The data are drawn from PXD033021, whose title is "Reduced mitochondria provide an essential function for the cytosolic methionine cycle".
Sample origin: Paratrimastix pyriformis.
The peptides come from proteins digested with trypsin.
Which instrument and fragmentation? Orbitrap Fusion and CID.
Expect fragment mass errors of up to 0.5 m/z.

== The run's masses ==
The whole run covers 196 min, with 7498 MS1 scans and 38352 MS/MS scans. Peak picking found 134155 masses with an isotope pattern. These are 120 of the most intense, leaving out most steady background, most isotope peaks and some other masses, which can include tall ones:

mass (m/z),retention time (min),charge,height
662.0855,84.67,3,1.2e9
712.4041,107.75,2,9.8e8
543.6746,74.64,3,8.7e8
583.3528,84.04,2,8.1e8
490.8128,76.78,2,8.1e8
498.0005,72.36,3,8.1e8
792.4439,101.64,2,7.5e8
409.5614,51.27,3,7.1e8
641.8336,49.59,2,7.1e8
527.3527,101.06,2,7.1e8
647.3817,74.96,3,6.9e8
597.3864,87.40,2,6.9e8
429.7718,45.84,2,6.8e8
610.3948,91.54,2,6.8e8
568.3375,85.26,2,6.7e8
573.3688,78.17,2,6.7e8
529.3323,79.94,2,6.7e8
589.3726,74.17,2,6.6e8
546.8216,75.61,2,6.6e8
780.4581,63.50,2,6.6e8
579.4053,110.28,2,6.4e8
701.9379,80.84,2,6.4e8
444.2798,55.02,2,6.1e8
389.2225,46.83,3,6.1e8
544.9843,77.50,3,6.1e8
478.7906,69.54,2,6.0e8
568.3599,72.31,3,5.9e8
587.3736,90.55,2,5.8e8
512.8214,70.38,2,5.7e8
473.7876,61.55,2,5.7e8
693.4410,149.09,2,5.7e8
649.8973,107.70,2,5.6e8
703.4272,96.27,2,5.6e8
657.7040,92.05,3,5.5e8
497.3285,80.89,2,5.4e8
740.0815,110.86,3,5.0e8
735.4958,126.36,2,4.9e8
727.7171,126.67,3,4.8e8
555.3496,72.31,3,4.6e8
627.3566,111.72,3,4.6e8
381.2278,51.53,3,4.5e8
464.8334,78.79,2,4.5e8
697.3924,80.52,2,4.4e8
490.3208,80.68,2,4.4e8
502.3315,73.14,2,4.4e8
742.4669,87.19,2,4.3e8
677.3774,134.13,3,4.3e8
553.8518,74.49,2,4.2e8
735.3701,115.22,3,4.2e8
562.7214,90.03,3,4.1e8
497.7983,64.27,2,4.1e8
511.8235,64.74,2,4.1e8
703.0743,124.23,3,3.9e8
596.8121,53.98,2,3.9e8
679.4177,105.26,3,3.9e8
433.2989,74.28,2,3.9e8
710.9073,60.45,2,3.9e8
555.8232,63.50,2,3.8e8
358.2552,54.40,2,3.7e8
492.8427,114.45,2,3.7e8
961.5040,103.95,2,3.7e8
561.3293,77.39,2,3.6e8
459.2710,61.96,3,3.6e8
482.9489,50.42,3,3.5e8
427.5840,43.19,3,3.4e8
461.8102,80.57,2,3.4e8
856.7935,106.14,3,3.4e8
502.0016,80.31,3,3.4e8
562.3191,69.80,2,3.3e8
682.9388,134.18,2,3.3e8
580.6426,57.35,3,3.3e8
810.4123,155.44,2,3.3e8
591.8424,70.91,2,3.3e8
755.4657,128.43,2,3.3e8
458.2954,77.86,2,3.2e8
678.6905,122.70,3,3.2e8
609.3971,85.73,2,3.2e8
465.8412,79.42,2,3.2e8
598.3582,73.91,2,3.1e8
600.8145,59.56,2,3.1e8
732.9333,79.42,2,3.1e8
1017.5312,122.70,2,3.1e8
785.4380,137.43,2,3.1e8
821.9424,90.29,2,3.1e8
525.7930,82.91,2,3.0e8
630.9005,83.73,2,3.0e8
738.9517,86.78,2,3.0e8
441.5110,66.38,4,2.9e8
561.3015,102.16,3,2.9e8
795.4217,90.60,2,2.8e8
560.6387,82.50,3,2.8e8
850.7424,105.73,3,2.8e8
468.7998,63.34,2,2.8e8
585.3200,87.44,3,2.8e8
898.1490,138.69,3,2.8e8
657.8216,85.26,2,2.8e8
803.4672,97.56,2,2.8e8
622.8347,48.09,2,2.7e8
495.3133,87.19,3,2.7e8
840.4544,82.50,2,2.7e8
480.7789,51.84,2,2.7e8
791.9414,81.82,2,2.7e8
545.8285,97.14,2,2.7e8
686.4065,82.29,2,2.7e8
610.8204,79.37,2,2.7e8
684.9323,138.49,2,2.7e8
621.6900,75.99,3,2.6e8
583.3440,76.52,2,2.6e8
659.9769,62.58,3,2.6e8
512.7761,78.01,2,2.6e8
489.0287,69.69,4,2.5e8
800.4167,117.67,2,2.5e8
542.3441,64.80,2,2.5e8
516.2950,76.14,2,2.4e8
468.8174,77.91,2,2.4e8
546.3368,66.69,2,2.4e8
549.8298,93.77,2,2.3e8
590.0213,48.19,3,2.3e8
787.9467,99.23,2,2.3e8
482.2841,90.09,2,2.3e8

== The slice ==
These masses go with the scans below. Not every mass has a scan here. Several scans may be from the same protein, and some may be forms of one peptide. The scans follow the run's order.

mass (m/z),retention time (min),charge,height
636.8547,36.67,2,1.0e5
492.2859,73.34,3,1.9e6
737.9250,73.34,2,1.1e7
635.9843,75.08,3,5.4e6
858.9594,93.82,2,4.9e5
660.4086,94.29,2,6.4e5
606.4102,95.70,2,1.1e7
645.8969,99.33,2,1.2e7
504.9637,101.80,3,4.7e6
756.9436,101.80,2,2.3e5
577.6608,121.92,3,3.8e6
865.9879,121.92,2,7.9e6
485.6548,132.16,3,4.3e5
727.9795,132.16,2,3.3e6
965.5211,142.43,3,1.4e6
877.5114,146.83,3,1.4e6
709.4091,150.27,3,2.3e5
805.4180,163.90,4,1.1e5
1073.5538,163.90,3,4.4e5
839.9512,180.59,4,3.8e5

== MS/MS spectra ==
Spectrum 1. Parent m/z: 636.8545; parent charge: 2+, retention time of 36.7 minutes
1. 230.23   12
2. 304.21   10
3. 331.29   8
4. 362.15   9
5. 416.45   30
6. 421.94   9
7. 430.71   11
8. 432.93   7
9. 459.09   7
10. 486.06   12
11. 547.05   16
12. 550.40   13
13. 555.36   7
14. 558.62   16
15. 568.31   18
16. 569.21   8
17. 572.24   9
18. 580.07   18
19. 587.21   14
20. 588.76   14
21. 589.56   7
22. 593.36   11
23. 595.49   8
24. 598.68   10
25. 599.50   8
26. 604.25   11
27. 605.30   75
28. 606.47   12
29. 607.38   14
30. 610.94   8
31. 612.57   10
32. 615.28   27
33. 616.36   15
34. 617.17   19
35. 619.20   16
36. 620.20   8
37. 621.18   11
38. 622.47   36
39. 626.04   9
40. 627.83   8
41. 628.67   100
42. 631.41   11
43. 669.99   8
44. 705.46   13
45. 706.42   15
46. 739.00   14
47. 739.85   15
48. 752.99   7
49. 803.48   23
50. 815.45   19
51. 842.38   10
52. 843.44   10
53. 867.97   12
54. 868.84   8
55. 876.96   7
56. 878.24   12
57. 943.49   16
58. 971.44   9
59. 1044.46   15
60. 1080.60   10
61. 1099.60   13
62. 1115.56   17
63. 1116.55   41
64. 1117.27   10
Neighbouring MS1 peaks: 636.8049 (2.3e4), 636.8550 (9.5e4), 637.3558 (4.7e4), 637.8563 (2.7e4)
Interpretation: [TMT6plex]-TQFVHQQR, probability 60% or none of these, probability 40%
Protein: Uncharacterized protein (PAPYR_3384, A0ABQ8USP0), if the peptide is right
Labelled peaks:
- y4, 568.31
- b1, 331.29
- b2, 459.09
- b4, 705.46
- b5, 842.38
- b7-H2O, 1080.60
- p-H2O++, 627.83
- p-NH3++, 628.67
- y4 13C, 569.21

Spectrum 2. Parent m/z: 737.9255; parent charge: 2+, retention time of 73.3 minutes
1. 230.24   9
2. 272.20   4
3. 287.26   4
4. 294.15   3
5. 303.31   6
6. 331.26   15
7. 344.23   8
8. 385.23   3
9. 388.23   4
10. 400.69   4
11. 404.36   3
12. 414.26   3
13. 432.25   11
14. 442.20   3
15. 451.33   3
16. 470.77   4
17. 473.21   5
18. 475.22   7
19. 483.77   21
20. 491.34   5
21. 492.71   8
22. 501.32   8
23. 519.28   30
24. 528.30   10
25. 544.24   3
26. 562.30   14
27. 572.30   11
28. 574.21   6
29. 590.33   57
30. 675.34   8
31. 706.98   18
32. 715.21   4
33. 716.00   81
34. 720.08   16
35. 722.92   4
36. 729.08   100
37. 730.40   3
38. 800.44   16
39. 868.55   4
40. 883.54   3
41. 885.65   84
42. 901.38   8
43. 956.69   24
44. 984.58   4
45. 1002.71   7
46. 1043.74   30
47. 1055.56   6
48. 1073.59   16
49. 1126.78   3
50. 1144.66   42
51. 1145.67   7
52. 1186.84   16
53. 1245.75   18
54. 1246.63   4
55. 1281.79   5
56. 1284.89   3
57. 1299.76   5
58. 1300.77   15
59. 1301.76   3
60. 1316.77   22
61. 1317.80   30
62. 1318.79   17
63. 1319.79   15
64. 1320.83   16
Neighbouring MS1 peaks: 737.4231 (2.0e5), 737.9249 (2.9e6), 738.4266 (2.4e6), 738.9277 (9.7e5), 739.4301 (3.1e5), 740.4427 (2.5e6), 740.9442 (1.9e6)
Interpretation: [TMT6plex]-TTSAPLTTAINR, probability 99%
Protein: AP-2 complex subunit alpha-1 (PAPYR_3269, A0ABQ8USV9)
Labelled peaks:
- y4, 473.21
- y6, 675.34
- y8, 885.65
- y9, 956.69
- y10, 1043.74
- y11, 1144.66
- b1, 331.26
- b2, 432.25
- b3, 519.28
- b4, 590.33
- b6, 800.44
- b8, 1002.71
- b9, 1073.59
- b10, 1186.84
- b11, 1300.77
- y2-NH3, 272.20
- y3-NH3, 385.23
- y8-NH3, 868.55
- y11-H2O, 1126.78
- b2-H2O, 414.26
- b3-H2O, 501.32
- b4-H2O, 572.30
- b7-H2O, 883.54
- b8-H2O, 984.58
- b9-H2O, 1055.56
- a1, 303.31
- a2, 404.36
- a3, 491.34
- a4, 562.30
- p-H2O++, 729.08
- y11 13C, 1145.67
- b11 13C, 1301.76

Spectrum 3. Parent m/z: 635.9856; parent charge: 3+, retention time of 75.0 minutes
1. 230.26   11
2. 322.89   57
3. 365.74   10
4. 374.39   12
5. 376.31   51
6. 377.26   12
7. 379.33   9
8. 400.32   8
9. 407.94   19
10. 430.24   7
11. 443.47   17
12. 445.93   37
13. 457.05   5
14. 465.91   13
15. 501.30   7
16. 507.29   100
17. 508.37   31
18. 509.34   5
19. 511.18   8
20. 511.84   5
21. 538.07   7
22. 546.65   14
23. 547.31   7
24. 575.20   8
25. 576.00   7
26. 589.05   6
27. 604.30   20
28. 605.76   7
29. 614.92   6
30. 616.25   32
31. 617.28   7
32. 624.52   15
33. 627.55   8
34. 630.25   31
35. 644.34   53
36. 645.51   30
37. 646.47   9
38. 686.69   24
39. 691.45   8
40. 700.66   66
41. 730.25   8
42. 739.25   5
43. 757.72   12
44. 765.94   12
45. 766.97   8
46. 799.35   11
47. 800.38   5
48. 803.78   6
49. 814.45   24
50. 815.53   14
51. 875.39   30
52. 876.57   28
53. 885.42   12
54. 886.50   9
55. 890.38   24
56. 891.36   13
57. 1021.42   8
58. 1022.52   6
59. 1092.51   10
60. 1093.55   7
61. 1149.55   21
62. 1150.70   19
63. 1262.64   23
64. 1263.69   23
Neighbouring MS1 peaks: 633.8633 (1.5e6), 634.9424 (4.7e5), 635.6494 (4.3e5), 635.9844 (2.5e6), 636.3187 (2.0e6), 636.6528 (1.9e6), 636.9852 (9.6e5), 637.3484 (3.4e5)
Interpretation: [TMT6plex]-AEADNC[Carbamidomethyl]MAGLHMK[TMT6plex], probability 99%
Protein: RNA-binding protein BRN1 (PAPYR_11762, A0ABQ8U4S7)
Labelled peaks:
- y1, 376.31
- y2, 507.29
- y3, 644.34
- y3++, 322.89
- y4++, 379.33
- y5, 814.45
- y5++, 407.94
- y6, 885.42
- y6++, 443.47
- y8++, 589.05
- b2, 430.24
- b3, 501.30
- b4, 616.25
- b5, 730.25
- b5++, 365.74
- b6, 890.38
- b6++, 445.93
- b7, 1021.42
- b7++, 511.18
- b8, 1092.51
- b8++, 546.65
- b9, 1149.55
- b9++, 575.20
- b10, 1262.64
- b11++, 700.66
- b12++, 765.94
- b11-H2O++, 691.45
- p-H2O+++, 630.25
- y1 13C, 377.26
- y2 13C, 508.37
- b4 13C, 617.28
- y5 13C, 815.53
- b6 13C, 891.36
- b7 13C, 1022.52
- b8 13C, 1093.55
- b9 13C, 1150.70
- b10 13C, 1263.69

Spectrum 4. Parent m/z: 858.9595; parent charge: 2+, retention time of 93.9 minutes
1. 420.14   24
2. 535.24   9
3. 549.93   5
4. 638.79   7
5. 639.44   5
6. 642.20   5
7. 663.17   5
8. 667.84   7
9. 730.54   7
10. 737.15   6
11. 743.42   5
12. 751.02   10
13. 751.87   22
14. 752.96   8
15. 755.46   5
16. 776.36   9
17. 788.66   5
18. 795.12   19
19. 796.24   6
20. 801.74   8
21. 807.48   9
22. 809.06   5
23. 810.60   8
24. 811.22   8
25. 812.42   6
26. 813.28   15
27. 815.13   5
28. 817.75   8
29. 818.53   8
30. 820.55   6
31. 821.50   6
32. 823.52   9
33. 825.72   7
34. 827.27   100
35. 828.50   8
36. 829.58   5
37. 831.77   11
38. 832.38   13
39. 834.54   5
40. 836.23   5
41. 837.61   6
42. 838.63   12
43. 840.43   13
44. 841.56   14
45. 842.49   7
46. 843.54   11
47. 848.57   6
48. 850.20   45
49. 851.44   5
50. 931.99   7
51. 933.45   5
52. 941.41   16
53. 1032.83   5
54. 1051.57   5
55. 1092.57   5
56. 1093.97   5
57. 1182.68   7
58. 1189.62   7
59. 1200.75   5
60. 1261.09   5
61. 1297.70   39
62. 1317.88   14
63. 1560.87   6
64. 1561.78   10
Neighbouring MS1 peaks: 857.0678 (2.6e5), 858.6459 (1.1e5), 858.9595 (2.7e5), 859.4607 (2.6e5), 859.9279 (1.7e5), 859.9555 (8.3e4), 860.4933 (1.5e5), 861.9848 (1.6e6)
Interpretation: [TMT6plex]-GLGANLGELQDASSR, probability 99%
Protein: Kinesin-related protein 13 (PAPYR_7814, A0ABQ8UJ99)
Labelled peaks:
- y4, 420.14
- y5, 535.24
- y6, 663.17
- y7, 776.36
- y11, 1189.62
- b6, 755.46
- b8, 941.41
- b10, 1182.68
- b11, 1297.70
- p-H2O++, 850.20

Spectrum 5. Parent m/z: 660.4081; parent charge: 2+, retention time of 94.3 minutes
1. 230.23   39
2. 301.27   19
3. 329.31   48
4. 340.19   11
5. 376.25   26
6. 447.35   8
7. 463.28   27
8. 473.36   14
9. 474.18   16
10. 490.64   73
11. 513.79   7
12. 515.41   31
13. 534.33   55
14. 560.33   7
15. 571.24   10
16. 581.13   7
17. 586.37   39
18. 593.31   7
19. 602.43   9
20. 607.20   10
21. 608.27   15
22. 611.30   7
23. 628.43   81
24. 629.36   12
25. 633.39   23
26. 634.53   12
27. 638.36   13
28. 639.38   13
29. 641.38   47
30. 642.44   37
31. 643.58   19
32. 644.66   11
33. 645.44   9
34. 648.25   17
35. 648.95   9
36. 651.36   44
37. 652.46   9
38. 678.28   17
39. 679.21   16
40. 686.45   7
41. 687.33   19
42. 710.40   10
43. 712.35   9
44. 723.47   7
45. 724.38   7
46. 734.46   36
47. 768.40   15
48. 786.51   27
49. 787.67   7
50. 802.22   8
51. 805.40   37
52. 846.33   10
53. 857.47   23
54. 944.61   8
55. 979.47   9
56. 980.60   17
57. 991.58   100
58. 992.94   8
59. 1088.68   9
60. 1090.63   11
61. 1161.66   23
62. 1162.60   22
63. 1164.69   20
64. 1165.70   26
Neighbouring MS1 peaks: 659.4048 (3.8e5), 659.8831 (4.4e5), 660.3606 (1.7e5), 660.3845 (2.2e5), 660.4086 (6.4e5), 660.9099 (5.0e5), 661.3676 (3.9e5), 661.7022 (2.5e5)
Interpretation: [TMT6plex]-VWATVASK[TMT6plex], probability 99%
Protein: Glycoprotein endo-alpha-1 (PAPYR_3970, A0ABQ8UL31)
Labelled peaks:
- y1, 376.25
- y2, 463.28
- y3, 534.33
- y4, 633.39
- y5, 734.46
- y6, 805.40
- y7, 991.58
- b1, 329.31
- b2, 515.41
- b3, 586.37
- b4, 687.33
- b5, 786.51
- b6, 857.47
- b7, 944.61
- b5-H2O, 768.40
- a1, 301.27
- p-H2O++, 651.36
- y4 13C, 634.53
- b5 13C, 787.67

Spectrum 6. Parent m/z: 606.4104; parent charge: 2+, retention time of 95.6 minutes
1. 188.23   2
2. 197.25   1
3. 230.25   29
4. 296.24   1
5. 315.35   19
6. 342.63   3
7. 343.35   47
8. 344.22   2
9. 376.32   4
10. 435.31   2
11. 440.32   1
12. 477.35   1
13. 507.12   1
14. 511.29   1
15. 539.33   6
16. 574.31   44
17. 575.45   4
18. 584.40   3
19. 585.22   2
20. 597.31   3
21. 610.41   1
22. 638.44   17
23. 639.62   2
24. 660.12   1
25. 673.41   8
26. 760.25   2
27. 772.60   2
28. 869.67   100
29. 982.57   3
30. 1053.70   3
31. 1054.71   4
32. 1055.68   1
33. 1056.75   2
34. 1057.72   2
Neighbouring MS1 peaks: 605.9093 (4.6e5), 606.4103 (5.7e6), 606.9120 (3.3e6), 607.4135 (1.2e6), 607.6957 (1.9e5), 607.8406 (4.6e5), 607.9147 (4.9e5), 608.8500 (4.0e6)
Interpretation: [TMT6plex]-LPVVPTK[TMT6plex], probability 99%
Protein: AP-2 complex subunit alpha-1 (PAPYR_3269, A0ABQ8USV9)
Labelled peaks:
- y1, 376.32
- y2, 477.35
- y3, 574.31
- y4, 673.41
- y6, 869.67
- b1, 343.35
- b3, 539.33
- b4, 638.44
- a1, 315.35
- p-H2O++, 597.31
- y3 13C, 575.45
- b4 13C, 639.62

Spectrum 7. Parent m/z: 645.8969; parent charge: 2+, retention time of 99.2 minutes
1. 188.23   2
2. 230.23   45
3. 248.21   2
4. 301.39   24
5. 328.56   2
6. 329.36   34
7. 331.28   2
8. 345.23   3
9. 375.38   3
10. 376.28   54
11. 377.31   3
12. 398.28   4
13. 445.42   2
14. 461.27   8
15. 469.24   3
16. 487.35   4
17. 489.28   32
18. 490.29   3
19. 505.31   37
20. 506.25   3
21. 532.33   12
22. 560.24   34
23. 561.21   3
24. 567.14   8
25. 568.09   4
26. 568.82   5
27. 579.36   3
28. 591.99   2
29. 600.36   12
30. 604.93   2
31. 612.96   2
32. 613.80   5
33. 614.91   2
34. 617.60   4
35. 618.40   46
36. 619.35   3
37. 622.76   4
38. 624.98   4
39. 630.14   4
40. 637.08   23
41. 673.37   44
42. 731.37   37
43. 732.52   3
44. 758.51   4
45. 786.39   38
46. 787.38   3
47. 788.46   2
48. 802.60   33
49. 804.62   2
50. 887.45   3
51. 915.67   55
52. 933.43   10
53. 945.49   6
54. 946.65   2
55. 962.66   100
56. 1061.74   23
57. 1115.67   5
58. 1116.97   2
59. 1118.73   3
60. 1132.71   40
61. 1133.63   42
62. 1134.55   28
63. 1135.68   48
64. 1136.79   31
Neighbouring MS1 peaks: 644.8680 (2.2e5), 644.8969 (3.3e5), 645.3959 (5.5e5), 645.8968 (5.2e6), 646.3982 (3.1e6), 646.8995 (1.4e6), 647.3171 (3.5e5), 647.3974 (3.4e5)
Interpretation: [TMT6plex]-VC[Carbamidomethyl]ALLEK[TMT6plex], probability 99%
Protein: AP-2 complex subunit alpha-1 (PAPYR_3269, A0ABQ8USV9)
Labelled peaks:
- y1, 376.28
- y2, 505.31
- y3, 618.40
- y4, 731.37
- y5, 802.60
- y6, 962.66
- b1, 329.36
- b2, 489.28
- b3, 560.24
- b4, 673.37
- b5, 786.39
- b6, 915.67
- y2-H2O, 487.35
- y3-H2O, 600.36
- y6-NH3, 945.49
- a1, 301.39
- a2, 461.27
- a3, 532.33
- a5, 758.51
- p-H2O++, 637.08
- y1 13C, 377.31
- b2 13C, 490.29
- y2 13C, 506.25
- b3 13C, 561.21
- y3 13C, 619.35
- y4 13C, 732.52
- b5 13C, 787.38
- y6-NH3 13C, 946.65

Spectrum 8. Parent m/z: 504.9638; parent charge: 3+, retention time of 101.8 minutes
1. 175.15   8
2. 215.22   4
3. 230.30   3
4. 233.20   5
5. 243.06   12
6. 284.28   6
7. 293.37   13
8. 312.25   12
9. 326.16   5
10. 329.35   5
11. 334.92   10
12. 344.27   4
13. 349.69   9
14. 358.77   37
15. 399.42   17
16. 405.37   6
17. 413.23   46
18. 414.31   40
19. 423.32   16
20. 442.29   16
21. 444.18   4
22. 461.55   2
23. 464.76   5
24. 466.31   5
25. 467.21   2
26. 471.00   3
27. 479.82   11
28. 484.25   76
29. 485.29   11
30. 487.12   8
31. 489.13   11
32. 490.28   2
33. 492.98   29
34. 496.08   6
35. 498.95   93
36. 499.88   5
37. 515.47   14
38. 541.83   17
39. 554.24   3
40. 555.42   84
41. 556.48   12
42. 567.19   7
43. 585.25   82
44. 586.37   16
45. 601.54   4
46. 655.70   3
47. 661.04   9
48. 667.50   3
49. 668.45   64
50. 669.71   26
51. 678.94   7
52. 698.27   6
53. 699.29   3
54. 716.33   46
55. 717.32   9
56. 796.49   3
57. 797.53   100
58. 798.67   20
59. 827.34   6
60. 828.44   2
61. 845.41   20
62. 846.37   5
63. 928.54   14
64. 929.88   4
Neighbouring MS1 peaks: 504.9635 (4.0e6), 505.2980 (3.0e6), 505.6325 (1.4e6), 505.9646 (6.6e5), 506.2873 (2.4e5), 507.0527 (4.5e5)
Interpretation: [TMT6plex]-VILLEMTATHR, probability 99%
Protein: Proteasomal ubiquitin receptor ADRM1 (PAPYR_10377, A0ABQ8U638)
Labelled peaks:
- y1, 175.15
- y2, 312.25
- y3, 413.23
- y4, 484.25
- y5, 585.25
- y5++, 293.37
- y6, 716.33
- y6++, 358.77
- y7, 845.41
- y7++, 423.32
- y8++, 479.82
- b1, 329.35
- b2, 442.29
- b3, 555.42
- b4, 668.45
- b4++, 334.92
- b5, 797.53
- b5++, 399.42
- b6, 928.54
- b6++, 464.76
- b7++, 515.47
- b9++, 601.54
- b10++, 669.71
- y4-H2O, 466.31
- y6-H2O++, 349.69
- y7-H2O, 827.34
- b8-H2O++, 541.83
- b10-H2O++, 661.04
- p-H2O+++, 498.95
- y4 13C, 485.29
- b3 13C, 556.48
- y5 13C, 586.37
- y6 13C, 717.32
- b5 13C, 798.67
- y7-H2O 13C, 828.44
- y7 13C, 846.37

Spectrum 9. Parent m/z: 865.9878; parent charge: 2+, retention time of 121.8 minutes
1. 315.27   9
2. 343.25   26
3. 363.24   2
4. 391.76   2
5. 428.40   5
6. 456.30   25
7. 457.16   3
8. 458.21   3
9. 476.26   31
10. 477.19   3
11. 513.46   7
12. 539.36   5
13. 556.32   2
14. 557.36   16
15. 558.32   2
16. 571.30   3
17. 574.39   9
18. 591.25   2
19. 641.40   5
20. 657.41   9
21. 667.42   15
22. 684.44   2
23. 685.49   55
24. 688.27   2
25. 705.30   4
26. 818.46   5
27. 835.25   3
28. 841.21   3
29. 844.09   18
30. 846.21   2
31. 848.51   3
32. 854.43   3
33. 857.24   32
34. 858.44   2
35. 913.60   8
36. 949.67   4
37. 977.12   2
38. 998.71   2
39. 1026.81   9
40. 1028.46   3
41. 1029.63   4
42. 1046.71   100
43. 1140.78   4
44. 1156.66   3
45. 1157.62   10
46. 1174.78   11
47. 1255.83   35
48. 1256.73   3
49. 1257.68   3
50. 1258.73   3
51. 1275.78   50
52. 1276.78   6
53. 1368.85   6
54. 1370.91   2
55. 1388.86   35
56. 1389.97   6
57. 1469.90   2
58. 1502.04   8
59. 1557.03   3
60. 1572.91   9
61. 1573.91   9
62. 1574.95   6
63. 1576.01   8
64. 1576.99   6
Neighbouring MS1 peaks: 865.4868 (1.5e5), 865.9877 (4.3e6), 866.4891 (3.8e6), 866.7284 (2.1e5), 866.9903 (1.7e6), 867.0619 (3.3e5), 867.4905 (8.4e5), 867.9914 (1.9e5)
Interpretation: [TMT6plex]-LITQPMLNDLTSR, probability 99%
Protein: AP-2 complex subunit alpha-1 (PAPYR_3269, A0ABQ8USV9)
Labelled peaks:
- y3, 363.24
- y4, 476.26
- y5, 591.25
- y6, 705.30
- y7, 818.46
- y8, 949.67
- y9, 1046.71
- y10, 1174.78
- y11, 1275.78
- y12, 1388.86
- b1, 343.25
- b2, 456.30
- b3, 557.36
- b4, 685.49
- b6, 913.60
- b7, 1026.81
- b8, 1140.78
- b9, 1255.83
- b10, 1368.85
- b11, 1469.90
- b12, 1557.03
- y5-NH3, 574.39
- y9-H2O, 1028.46
- y9-NH3, 1029.63
- y10-H2O, 1156.66
- y10-NH3, 1157.62
- y12-H2O, 1370.91
- b3-H2O, 539.36
- b4-H2O, 667.42
- a1, 315.27
- a2, 428.40
- a4, 657.41
- a7, 998.71
- p-H2O++, 857.24
- b2 13C, 457.16
- y4 13C, 477.19
- b3 13C, 558.32
- b9 13C, 1256.73
- y11 13C, 1276.78
- y12 13C, 1389.97

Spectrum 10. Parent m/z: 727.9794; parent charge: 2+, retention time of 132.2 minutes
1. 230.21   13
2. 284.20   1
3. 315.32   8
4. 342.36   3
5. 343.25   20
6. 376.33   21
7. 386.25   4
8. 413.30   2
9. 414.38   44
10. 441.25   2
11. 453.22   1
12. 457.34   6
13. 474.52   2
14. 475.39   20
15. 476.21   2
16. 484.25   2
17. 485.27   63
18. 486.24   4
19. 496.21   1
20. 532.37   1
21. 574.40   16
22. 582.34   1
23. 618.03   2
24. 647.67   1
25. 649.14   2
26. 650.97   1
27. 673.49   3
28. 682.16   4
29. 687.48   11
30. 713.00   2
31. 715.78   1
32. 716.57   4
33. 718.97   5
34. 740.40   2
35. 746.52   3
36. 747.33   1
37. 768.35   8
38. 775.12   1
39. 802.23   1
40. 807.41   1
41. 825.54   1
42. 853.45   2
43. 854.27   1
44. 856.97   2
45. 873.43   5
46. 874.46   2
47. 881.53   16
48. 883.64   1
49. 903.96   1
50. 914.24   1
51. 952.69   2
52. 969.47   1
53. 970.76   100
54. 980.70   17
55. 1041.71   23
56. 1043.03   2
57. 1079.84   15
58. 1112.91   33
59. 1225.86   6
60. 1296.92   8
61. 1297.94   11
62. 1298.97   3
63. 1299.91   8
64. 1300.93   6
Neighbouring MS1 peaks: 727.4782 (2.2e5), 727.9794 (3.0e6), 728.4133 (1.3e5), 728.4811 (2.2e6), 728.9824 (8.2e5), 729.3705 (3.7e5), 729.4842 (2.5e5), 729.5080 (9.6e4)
Interpretation: [TMT6plex]-IAAPWLVVK[TMT6plex], probability 99%
Protein: AP-2 complex subunit alpha-1 (PAPYR_3269, A0ABQ8USV9)
Labelled peaks:
- y1, 376.33
- y2, 475.39
- y3, 574.40
- y4, 687.48
- y5, 873.43
- y6, 970.76
- y7, 1041.71
- y8, 1112.91
- b1, 343.25
- b2, 414.38
- b3, 485.27
- b5, 768.35
- b6, 881.53
- b7, 980.70
- b8, 1079.84
- a1, 315.32
- a2, 386.25
- a6, 853.45
- p-H2O++, 718.97
- y2 13C, 476.21
- b3 13C, 486.24
- y5 13C, 874.46

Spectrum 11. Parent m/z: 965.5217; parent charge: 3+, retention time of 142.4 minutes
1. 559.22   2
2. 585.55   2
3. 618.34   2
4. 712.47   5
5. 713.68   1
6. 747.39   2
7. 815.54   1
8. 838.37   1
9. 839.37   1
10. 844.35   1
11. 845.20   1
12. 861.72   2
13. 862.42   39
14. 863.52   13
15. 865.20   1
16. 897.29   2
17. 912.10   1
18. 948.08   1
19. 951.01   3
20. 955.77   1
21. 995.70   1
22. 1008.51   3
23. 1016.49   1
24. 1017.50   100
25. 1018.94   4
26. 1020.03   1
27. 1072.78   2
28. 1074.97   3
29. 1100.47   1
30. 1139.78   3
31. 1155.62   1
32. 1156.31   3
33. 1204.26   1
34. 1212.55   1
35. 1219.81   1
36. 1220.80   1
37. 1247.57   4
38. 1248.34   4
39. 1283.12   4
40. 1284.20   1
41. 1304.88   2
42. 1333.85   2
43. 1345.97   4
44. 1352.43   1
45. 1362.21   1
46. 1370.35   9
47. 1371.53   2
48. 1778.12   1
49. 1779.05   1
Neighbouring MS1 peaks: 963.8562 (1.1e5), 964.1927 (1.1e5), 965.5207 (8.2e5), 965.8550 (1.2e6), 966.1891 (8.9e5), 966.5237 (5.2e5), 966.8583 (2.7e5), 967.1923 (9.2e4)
Interpretation: [TMT6plex]-TASEEDVRPVFSQFGSITEIAIIR, probability 90%
Protein: RNA-binding protein BRN1 (PAPYR_11762, A0ABQ8U4S7)
Labelled peaks:
- y5, 585.55
- y18++, 1017.50
- y23++, 1283.12
- b4, 618.34
- b6, 862.42
- b6 13C, 863.52

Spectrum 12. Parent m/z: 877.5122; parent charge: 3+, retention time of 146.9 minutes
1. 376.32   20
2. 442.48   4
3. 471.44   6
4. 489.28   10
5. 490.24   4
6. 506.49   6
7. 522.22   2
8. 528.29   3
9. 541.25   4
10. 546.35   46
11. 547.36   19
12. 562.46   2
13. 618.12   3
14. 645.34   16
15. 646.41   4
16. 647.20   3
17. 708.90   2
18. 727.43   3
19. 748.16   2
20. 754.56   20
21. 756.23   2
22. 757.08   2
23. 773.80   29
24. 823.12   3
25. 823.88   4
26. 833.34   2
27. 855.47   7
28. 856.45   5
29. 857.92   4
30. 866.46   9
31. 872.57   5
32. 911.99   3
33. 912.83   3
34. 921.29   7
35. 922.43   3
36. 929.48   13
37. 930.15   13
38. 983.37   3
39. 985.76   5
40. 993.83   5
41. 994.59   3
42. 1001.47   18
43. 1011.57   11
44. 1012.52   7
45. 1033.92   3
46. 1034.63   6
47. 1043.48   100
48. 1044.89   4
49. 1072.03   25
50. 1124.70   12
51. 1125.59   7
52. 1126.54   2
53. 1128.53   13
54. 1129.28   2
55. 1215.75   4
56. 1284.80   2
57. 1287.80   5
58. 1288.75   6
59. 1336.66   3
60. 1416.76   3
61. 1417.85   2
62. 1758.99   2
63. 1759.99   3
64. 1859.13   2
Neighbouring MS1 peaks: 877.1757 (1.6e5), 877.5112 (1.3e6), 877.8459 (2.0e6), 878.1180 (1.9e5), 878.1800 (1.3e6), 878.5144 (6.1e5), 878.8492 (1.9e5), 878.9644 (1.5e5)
Interpretation: [TMT6plex]-LVVANEGVLYEDNIVQVGLK[TMT6plex], probability 99%
Protein: AP-2 complex subunit alpha-1 (PAPYR_3269, A0ABQ8USV9)
Labelled peaks:
- y1, 376.32
- y2, 489.28
- y3, 546.35
- y4, 645.34
- y6, 872.57
- y7, 985.76
- b6, 855.47
- b8, 1011.57
- b9, 1124.70
- b10, 1287.80
- b11, 1416.76
- b11++, 708.90
- b15++, 929.48
- b17++, 1043.48
- b18++, 1072.03
- b19++, 1128.53
- y3-H2O, 528.29
- y16-NH3++ or y16-H2O++, 1001.47
- y2 13C, 490.24
- y3 13C, 547.36
- y4 13C, 646.41
- b8 13C, 1012.52
- b9 13C, 1125.59
- b11 13C, 1417.85

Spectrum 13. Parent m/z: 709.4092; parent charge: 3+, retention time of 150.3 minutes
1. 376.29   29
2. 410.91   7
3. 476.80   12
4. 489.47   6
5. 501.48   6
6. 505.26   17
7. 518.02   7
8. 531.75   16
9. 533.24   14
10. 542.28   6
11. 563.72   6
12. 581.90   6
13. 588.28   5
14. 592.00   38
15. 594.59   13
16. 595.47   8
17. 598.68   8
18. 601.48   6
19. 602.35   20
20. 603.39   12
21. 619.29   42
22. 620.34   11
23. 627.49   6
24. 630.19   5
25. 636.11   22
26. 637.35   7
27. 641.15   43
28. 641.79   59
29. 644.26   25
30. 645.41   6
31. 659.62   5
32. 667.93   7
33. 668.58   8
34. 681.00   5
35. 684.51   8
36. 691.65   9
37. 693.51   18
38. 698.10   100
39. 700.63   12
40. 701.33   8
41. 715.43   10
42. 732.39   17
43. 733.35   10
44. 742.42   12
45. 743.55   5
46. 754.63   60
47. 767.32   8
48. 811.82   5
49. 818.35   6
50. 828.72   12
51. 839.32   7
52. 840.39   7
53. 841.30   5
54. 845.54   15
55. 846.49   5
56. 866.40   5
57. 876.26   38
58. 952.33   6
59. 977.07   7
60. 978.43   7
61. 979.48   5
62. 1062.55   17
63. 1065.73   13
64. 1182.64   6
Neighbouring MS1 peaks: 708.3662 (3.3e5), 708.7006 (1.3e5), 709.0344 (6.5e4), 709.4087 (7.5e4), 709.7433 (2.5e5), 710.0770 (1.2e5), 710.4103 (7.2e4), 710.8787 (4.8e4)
Interpretation: [TMT6plex]-QIAYLC[Carbamidomethyl]FGVLLNEK[TMT6plex], probability 99%
Protein: AP-2 complex subunit alpha-1 (PAPYR_3269, A0ABQ8USV9)
Labelled peaks:
- y1, 376.29
- y2, 505.26
- y3, 619.29
- y4, 732.39
- y5, 845.54
- y7++, 501.48
- y12++, 828.72
- b3, 542.28
- b5, 818.35
- b6, 978.43
- b8, 1182.64
- b8++, 592.00
- b9++, 641.79
- b10++, 698.10
- b11++, 754.63
- b13++, 876.26
- y3-NH3, 602.35
- y4-NH3, 715.43
- y3 13C, 620.34
- y4 13C, 733.35
- y5 13C, 846.49
- b6 13C, 979.48

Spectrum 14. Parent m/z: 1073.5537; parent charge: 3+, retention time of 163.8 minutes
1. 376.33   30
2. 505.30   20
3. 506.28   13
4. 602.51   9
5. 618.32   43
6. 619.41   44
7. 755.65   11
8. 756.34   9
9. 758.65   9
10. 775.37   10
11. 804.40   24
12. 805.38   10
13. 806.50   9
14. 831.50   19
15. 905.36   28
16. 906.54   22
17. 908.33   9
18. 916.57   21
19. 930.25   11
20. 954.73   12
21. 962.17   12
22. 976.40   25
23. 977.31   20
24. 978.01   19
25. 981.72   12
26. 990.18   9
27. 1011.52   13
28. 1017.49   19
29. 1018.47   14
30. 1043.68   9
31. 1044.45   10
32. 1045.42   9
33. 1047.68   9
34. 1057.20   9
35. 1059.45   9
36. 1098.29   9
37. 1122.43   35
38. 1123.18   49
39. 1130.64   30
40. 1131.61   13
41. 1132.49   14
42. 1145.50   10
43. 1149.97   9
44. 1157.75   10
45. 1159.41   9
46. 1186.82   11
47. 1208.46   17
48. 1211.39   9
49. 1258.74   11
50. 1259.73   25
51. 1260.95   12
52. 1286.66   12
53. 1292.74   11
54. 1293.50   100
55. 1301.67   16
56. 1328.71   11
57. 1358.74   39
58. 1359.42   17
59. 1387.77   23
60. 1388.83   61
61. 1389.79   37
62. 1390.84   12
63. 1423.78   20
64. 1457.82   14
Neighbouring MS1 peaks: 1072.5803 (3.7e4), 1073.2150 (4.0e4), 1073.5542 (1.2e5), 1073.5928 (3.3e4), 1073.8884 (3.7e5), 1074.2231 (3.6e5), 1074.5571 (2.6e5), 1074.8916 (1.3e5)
Interpretation: [TMT6plex]-QYFYWIQEPSVTDEQVATWIEK[TMT6plex], probability 99%
Protein: Proteasomal ubiquitin receptor ADRM1 (PAPYR_10377, A0ABQ8U638)
Labelled peaks:
- y1, 376.33
- y2, 505.30
- y3, 618.32
- y4, 804.40
- y5, 905.36
- y6, 976.40
- y8++, 602.51
- y11++, 775.37
- y14++, 916.57
- b4, 831.50
- b5, 1017.49
- b6, 1130.64
- b7, 1258.74
- b8, 1387.77
- b16++, 1122.43
- b17++, 1157.75
- b18++, 1208.46
- y4 13C, 805.38
- y6 13C, 977.31
- b5 13C, 1018.47
- b6 13C, 1131.61

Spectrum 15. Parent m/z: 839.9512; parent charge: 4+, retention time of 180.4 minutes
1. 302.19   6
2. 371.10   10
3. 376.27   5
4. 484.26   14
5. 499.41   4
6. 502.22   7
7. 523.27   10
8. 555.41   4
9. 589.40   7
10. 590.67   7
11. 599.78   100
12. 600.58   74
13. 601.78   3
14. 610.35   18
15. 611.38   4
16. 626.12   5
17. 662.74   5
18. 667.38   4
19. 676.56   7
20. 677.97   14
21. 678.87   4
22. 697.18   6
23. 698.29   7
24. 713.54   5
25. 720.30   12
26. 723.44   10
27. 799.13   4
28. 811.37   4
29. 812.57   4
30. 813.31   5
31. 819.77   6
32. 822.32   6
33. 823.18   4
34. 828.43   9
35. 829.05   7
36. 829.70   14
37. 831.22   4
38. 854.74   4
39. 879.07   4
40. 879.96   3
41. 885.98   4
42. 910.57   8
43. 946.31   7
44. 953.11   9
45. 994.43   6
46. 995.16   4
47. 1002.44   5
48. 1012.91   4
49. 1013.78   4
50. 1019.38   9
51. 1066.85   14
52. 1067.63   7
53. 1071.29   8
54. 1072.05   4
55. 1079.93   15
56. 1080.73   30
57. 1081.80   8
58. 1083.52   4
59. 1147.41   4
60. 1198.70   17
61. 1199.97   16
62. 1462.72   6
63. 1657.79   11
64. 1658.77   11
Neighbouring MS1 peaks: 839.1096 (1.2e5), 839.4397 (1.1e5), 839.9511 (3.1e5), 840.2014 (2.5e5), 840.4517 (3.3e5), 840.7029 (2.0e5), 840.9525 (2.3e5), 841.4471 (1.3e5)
Interpretation: [Acetyl]-MQSISMQDLAALMAAQQAARPPPALISFK[TMT6plex], probability 99%
Protein: Proteasomal ubiquitin receptor ADRM1 (PAPYR_10377, A0ABQ8U638)
Labelled peaks:
- y1, 376.27
- y2, 523.27
- y3, 610.35
- y4, 723.44
- y9, 1198.70
- y9++, 599.78
- y10++, 677.97
- y11++, 713.54
- y27+++, 1019.38
- b2, 302.19
- b4, 502.22
- b6, 720.30
- b10, 1147.41
- b13, 1462.72
- b20++, 1079.93
- b3-H2O, 371.10
- b4-H2O, 484.26
- b8-NH3, 946.31
- b20-H2O++, 1071.29
- y3 13C, 611.38

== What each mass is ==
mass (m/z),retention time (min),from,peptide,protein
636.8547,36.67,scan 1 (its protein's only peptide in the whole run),[TMT6plex]-TQFVHQQR (uncertain),"Uncharacterized protein (A0ABQ8USP0), if the peptide is right (rests on one peptide)"
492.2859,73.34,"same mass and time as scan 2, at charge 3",[TMT6plex]-TTSAPLTTAINR,AP-2 complex subunit alpha-1 (A0ABQ8USV9)
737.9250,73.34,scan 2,[TMT6plex]-TTSAPLTTAINR,AP-2 complex subunit alpha-1 (A0ABQ8USV9)
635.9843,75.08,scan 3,[TMT6plex]-AEADNC[Carbamidomethyl]MAGLHMK[TMT6plex],RNA-binding protein BRN1 (A0ABQ8U4S7)
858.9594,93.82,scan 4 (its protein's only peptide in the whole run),[TMT6plex]-GLGANLGELQDASSR,Kinesin-related protein 13 (A0ABQ8UJ99) (rests on one peptide)
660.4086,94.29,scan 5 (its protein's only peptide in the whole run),[TMT6plex]-VWATVASK[TMT6plex],Glycoprotein endo-alpha-1 (A0ABQ8UL31) (rests on one peptide)
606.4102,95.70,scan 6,[TMT6plex]-LPVVPTK[TMT6plex],AP-2 complex subunit alpha-1 (A0ABQ8USV9)
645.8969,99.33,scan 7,[TMT6plex]-VC[Carbamidomethyl]ALLEK[TMT6plex],AP-2 complex subunit alpha-1 (A0ABQ8USV9)
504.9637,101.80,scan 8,[TMT6plex]-VILLEMTATHR,Proteasomal ubiquitin receptor ADRM1 (A0ABQ8U638)
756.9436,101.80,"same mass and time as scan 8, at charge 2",[TMT6plex]-VILLEMTATHR,Proteasomal ubiquitin receptor ADRM1 (A0ABQ8U638)
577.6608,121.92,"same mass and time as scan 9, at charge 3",[TMT6plex]-LITQPMLNDLTSR,AP-2 complex subunit alpha-1 (A0ABQ8USV9)
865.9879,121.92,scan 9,[TMT6plex]-LITQPMLNDLTSR,AP-2 complex subunit alpha-1 (A0ABQ8USV9)
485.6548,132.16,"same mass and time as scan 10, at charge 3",[TMT6plex]-IAAPWLVVK[TMT6plex],AP-2 complex subunit alpha-1 (A0ABQ8USV9)
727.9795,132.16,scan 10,[TMT6plex]-IAAPWLVVK[TMT6plex],AP-2 complex subunit alpha-1 (A0ABQ8USV9)
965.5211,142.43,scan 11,[TMT6plex]-TASEEDVRPVFSQFGSITEIAIIR,RNA-binding protein BRN1 (A0ABQ8U4S7)
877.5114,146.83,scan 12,[TMT6plex]-LVVANEGVLYEDNIVQVGLK[TMT6plex],AP-2 complex subunit alpha-1 (A0ABQ8USV9)
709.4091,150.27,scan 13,[TMT6plex]-QIAYLC[Carbamidomethyl]FGVLLNEK[TMT6plex],AP-2 complex subunit alpha-1 (A0ABQ8USV9)
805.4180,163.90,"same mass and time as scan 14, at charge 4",[TMT6plex]-QYFYWIQEPSVTDEQVATWIEK[TMT6plex],Proteasomal ubiquitin receptor ADRM1 (A0ABQ8U638)
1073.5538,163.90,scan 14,[TMT6plex]-QYFYWIQEPSVTDEQVATWIEK[TMT6plex],Proteasomal ubiquitin receptor ADRM1 (A0ABQ8U638)
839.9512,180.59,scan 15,[Acetyl]-MQSISMQDLAALMAAQQAARPPPALISFK[TMT6plex],Proteasomal ubiquitin receptor ADRM1 (A0ABQ8U638)

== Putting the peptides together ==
- Scans 2, 6, 7, 9, 10, 12 and 13: 7 peptides of AP-2 complex subunit alpha-1 (PAPYR_3269, A0ABQ8USV9). These scans cover residues 88-101, 107-119, 225-231, 247-255, 777-796, 885-891 and 996-1007 of its 2134 residues.
- Scans 3 and 11: 2 peptides of RNA-binding protein BRN1 (PAPYR_11762, A0ABQ8U4S7). These scans cover residues 63-75 and 109-132 of its 453 residues.
- Scans 8, 14 and 15: 3 peptides of Proteasomal ubiquitin receptor ADRM1 (PAPYR_10377, A0ABQ8U638). These scans cover residues 1-29 and 94-126 of its 315 residues.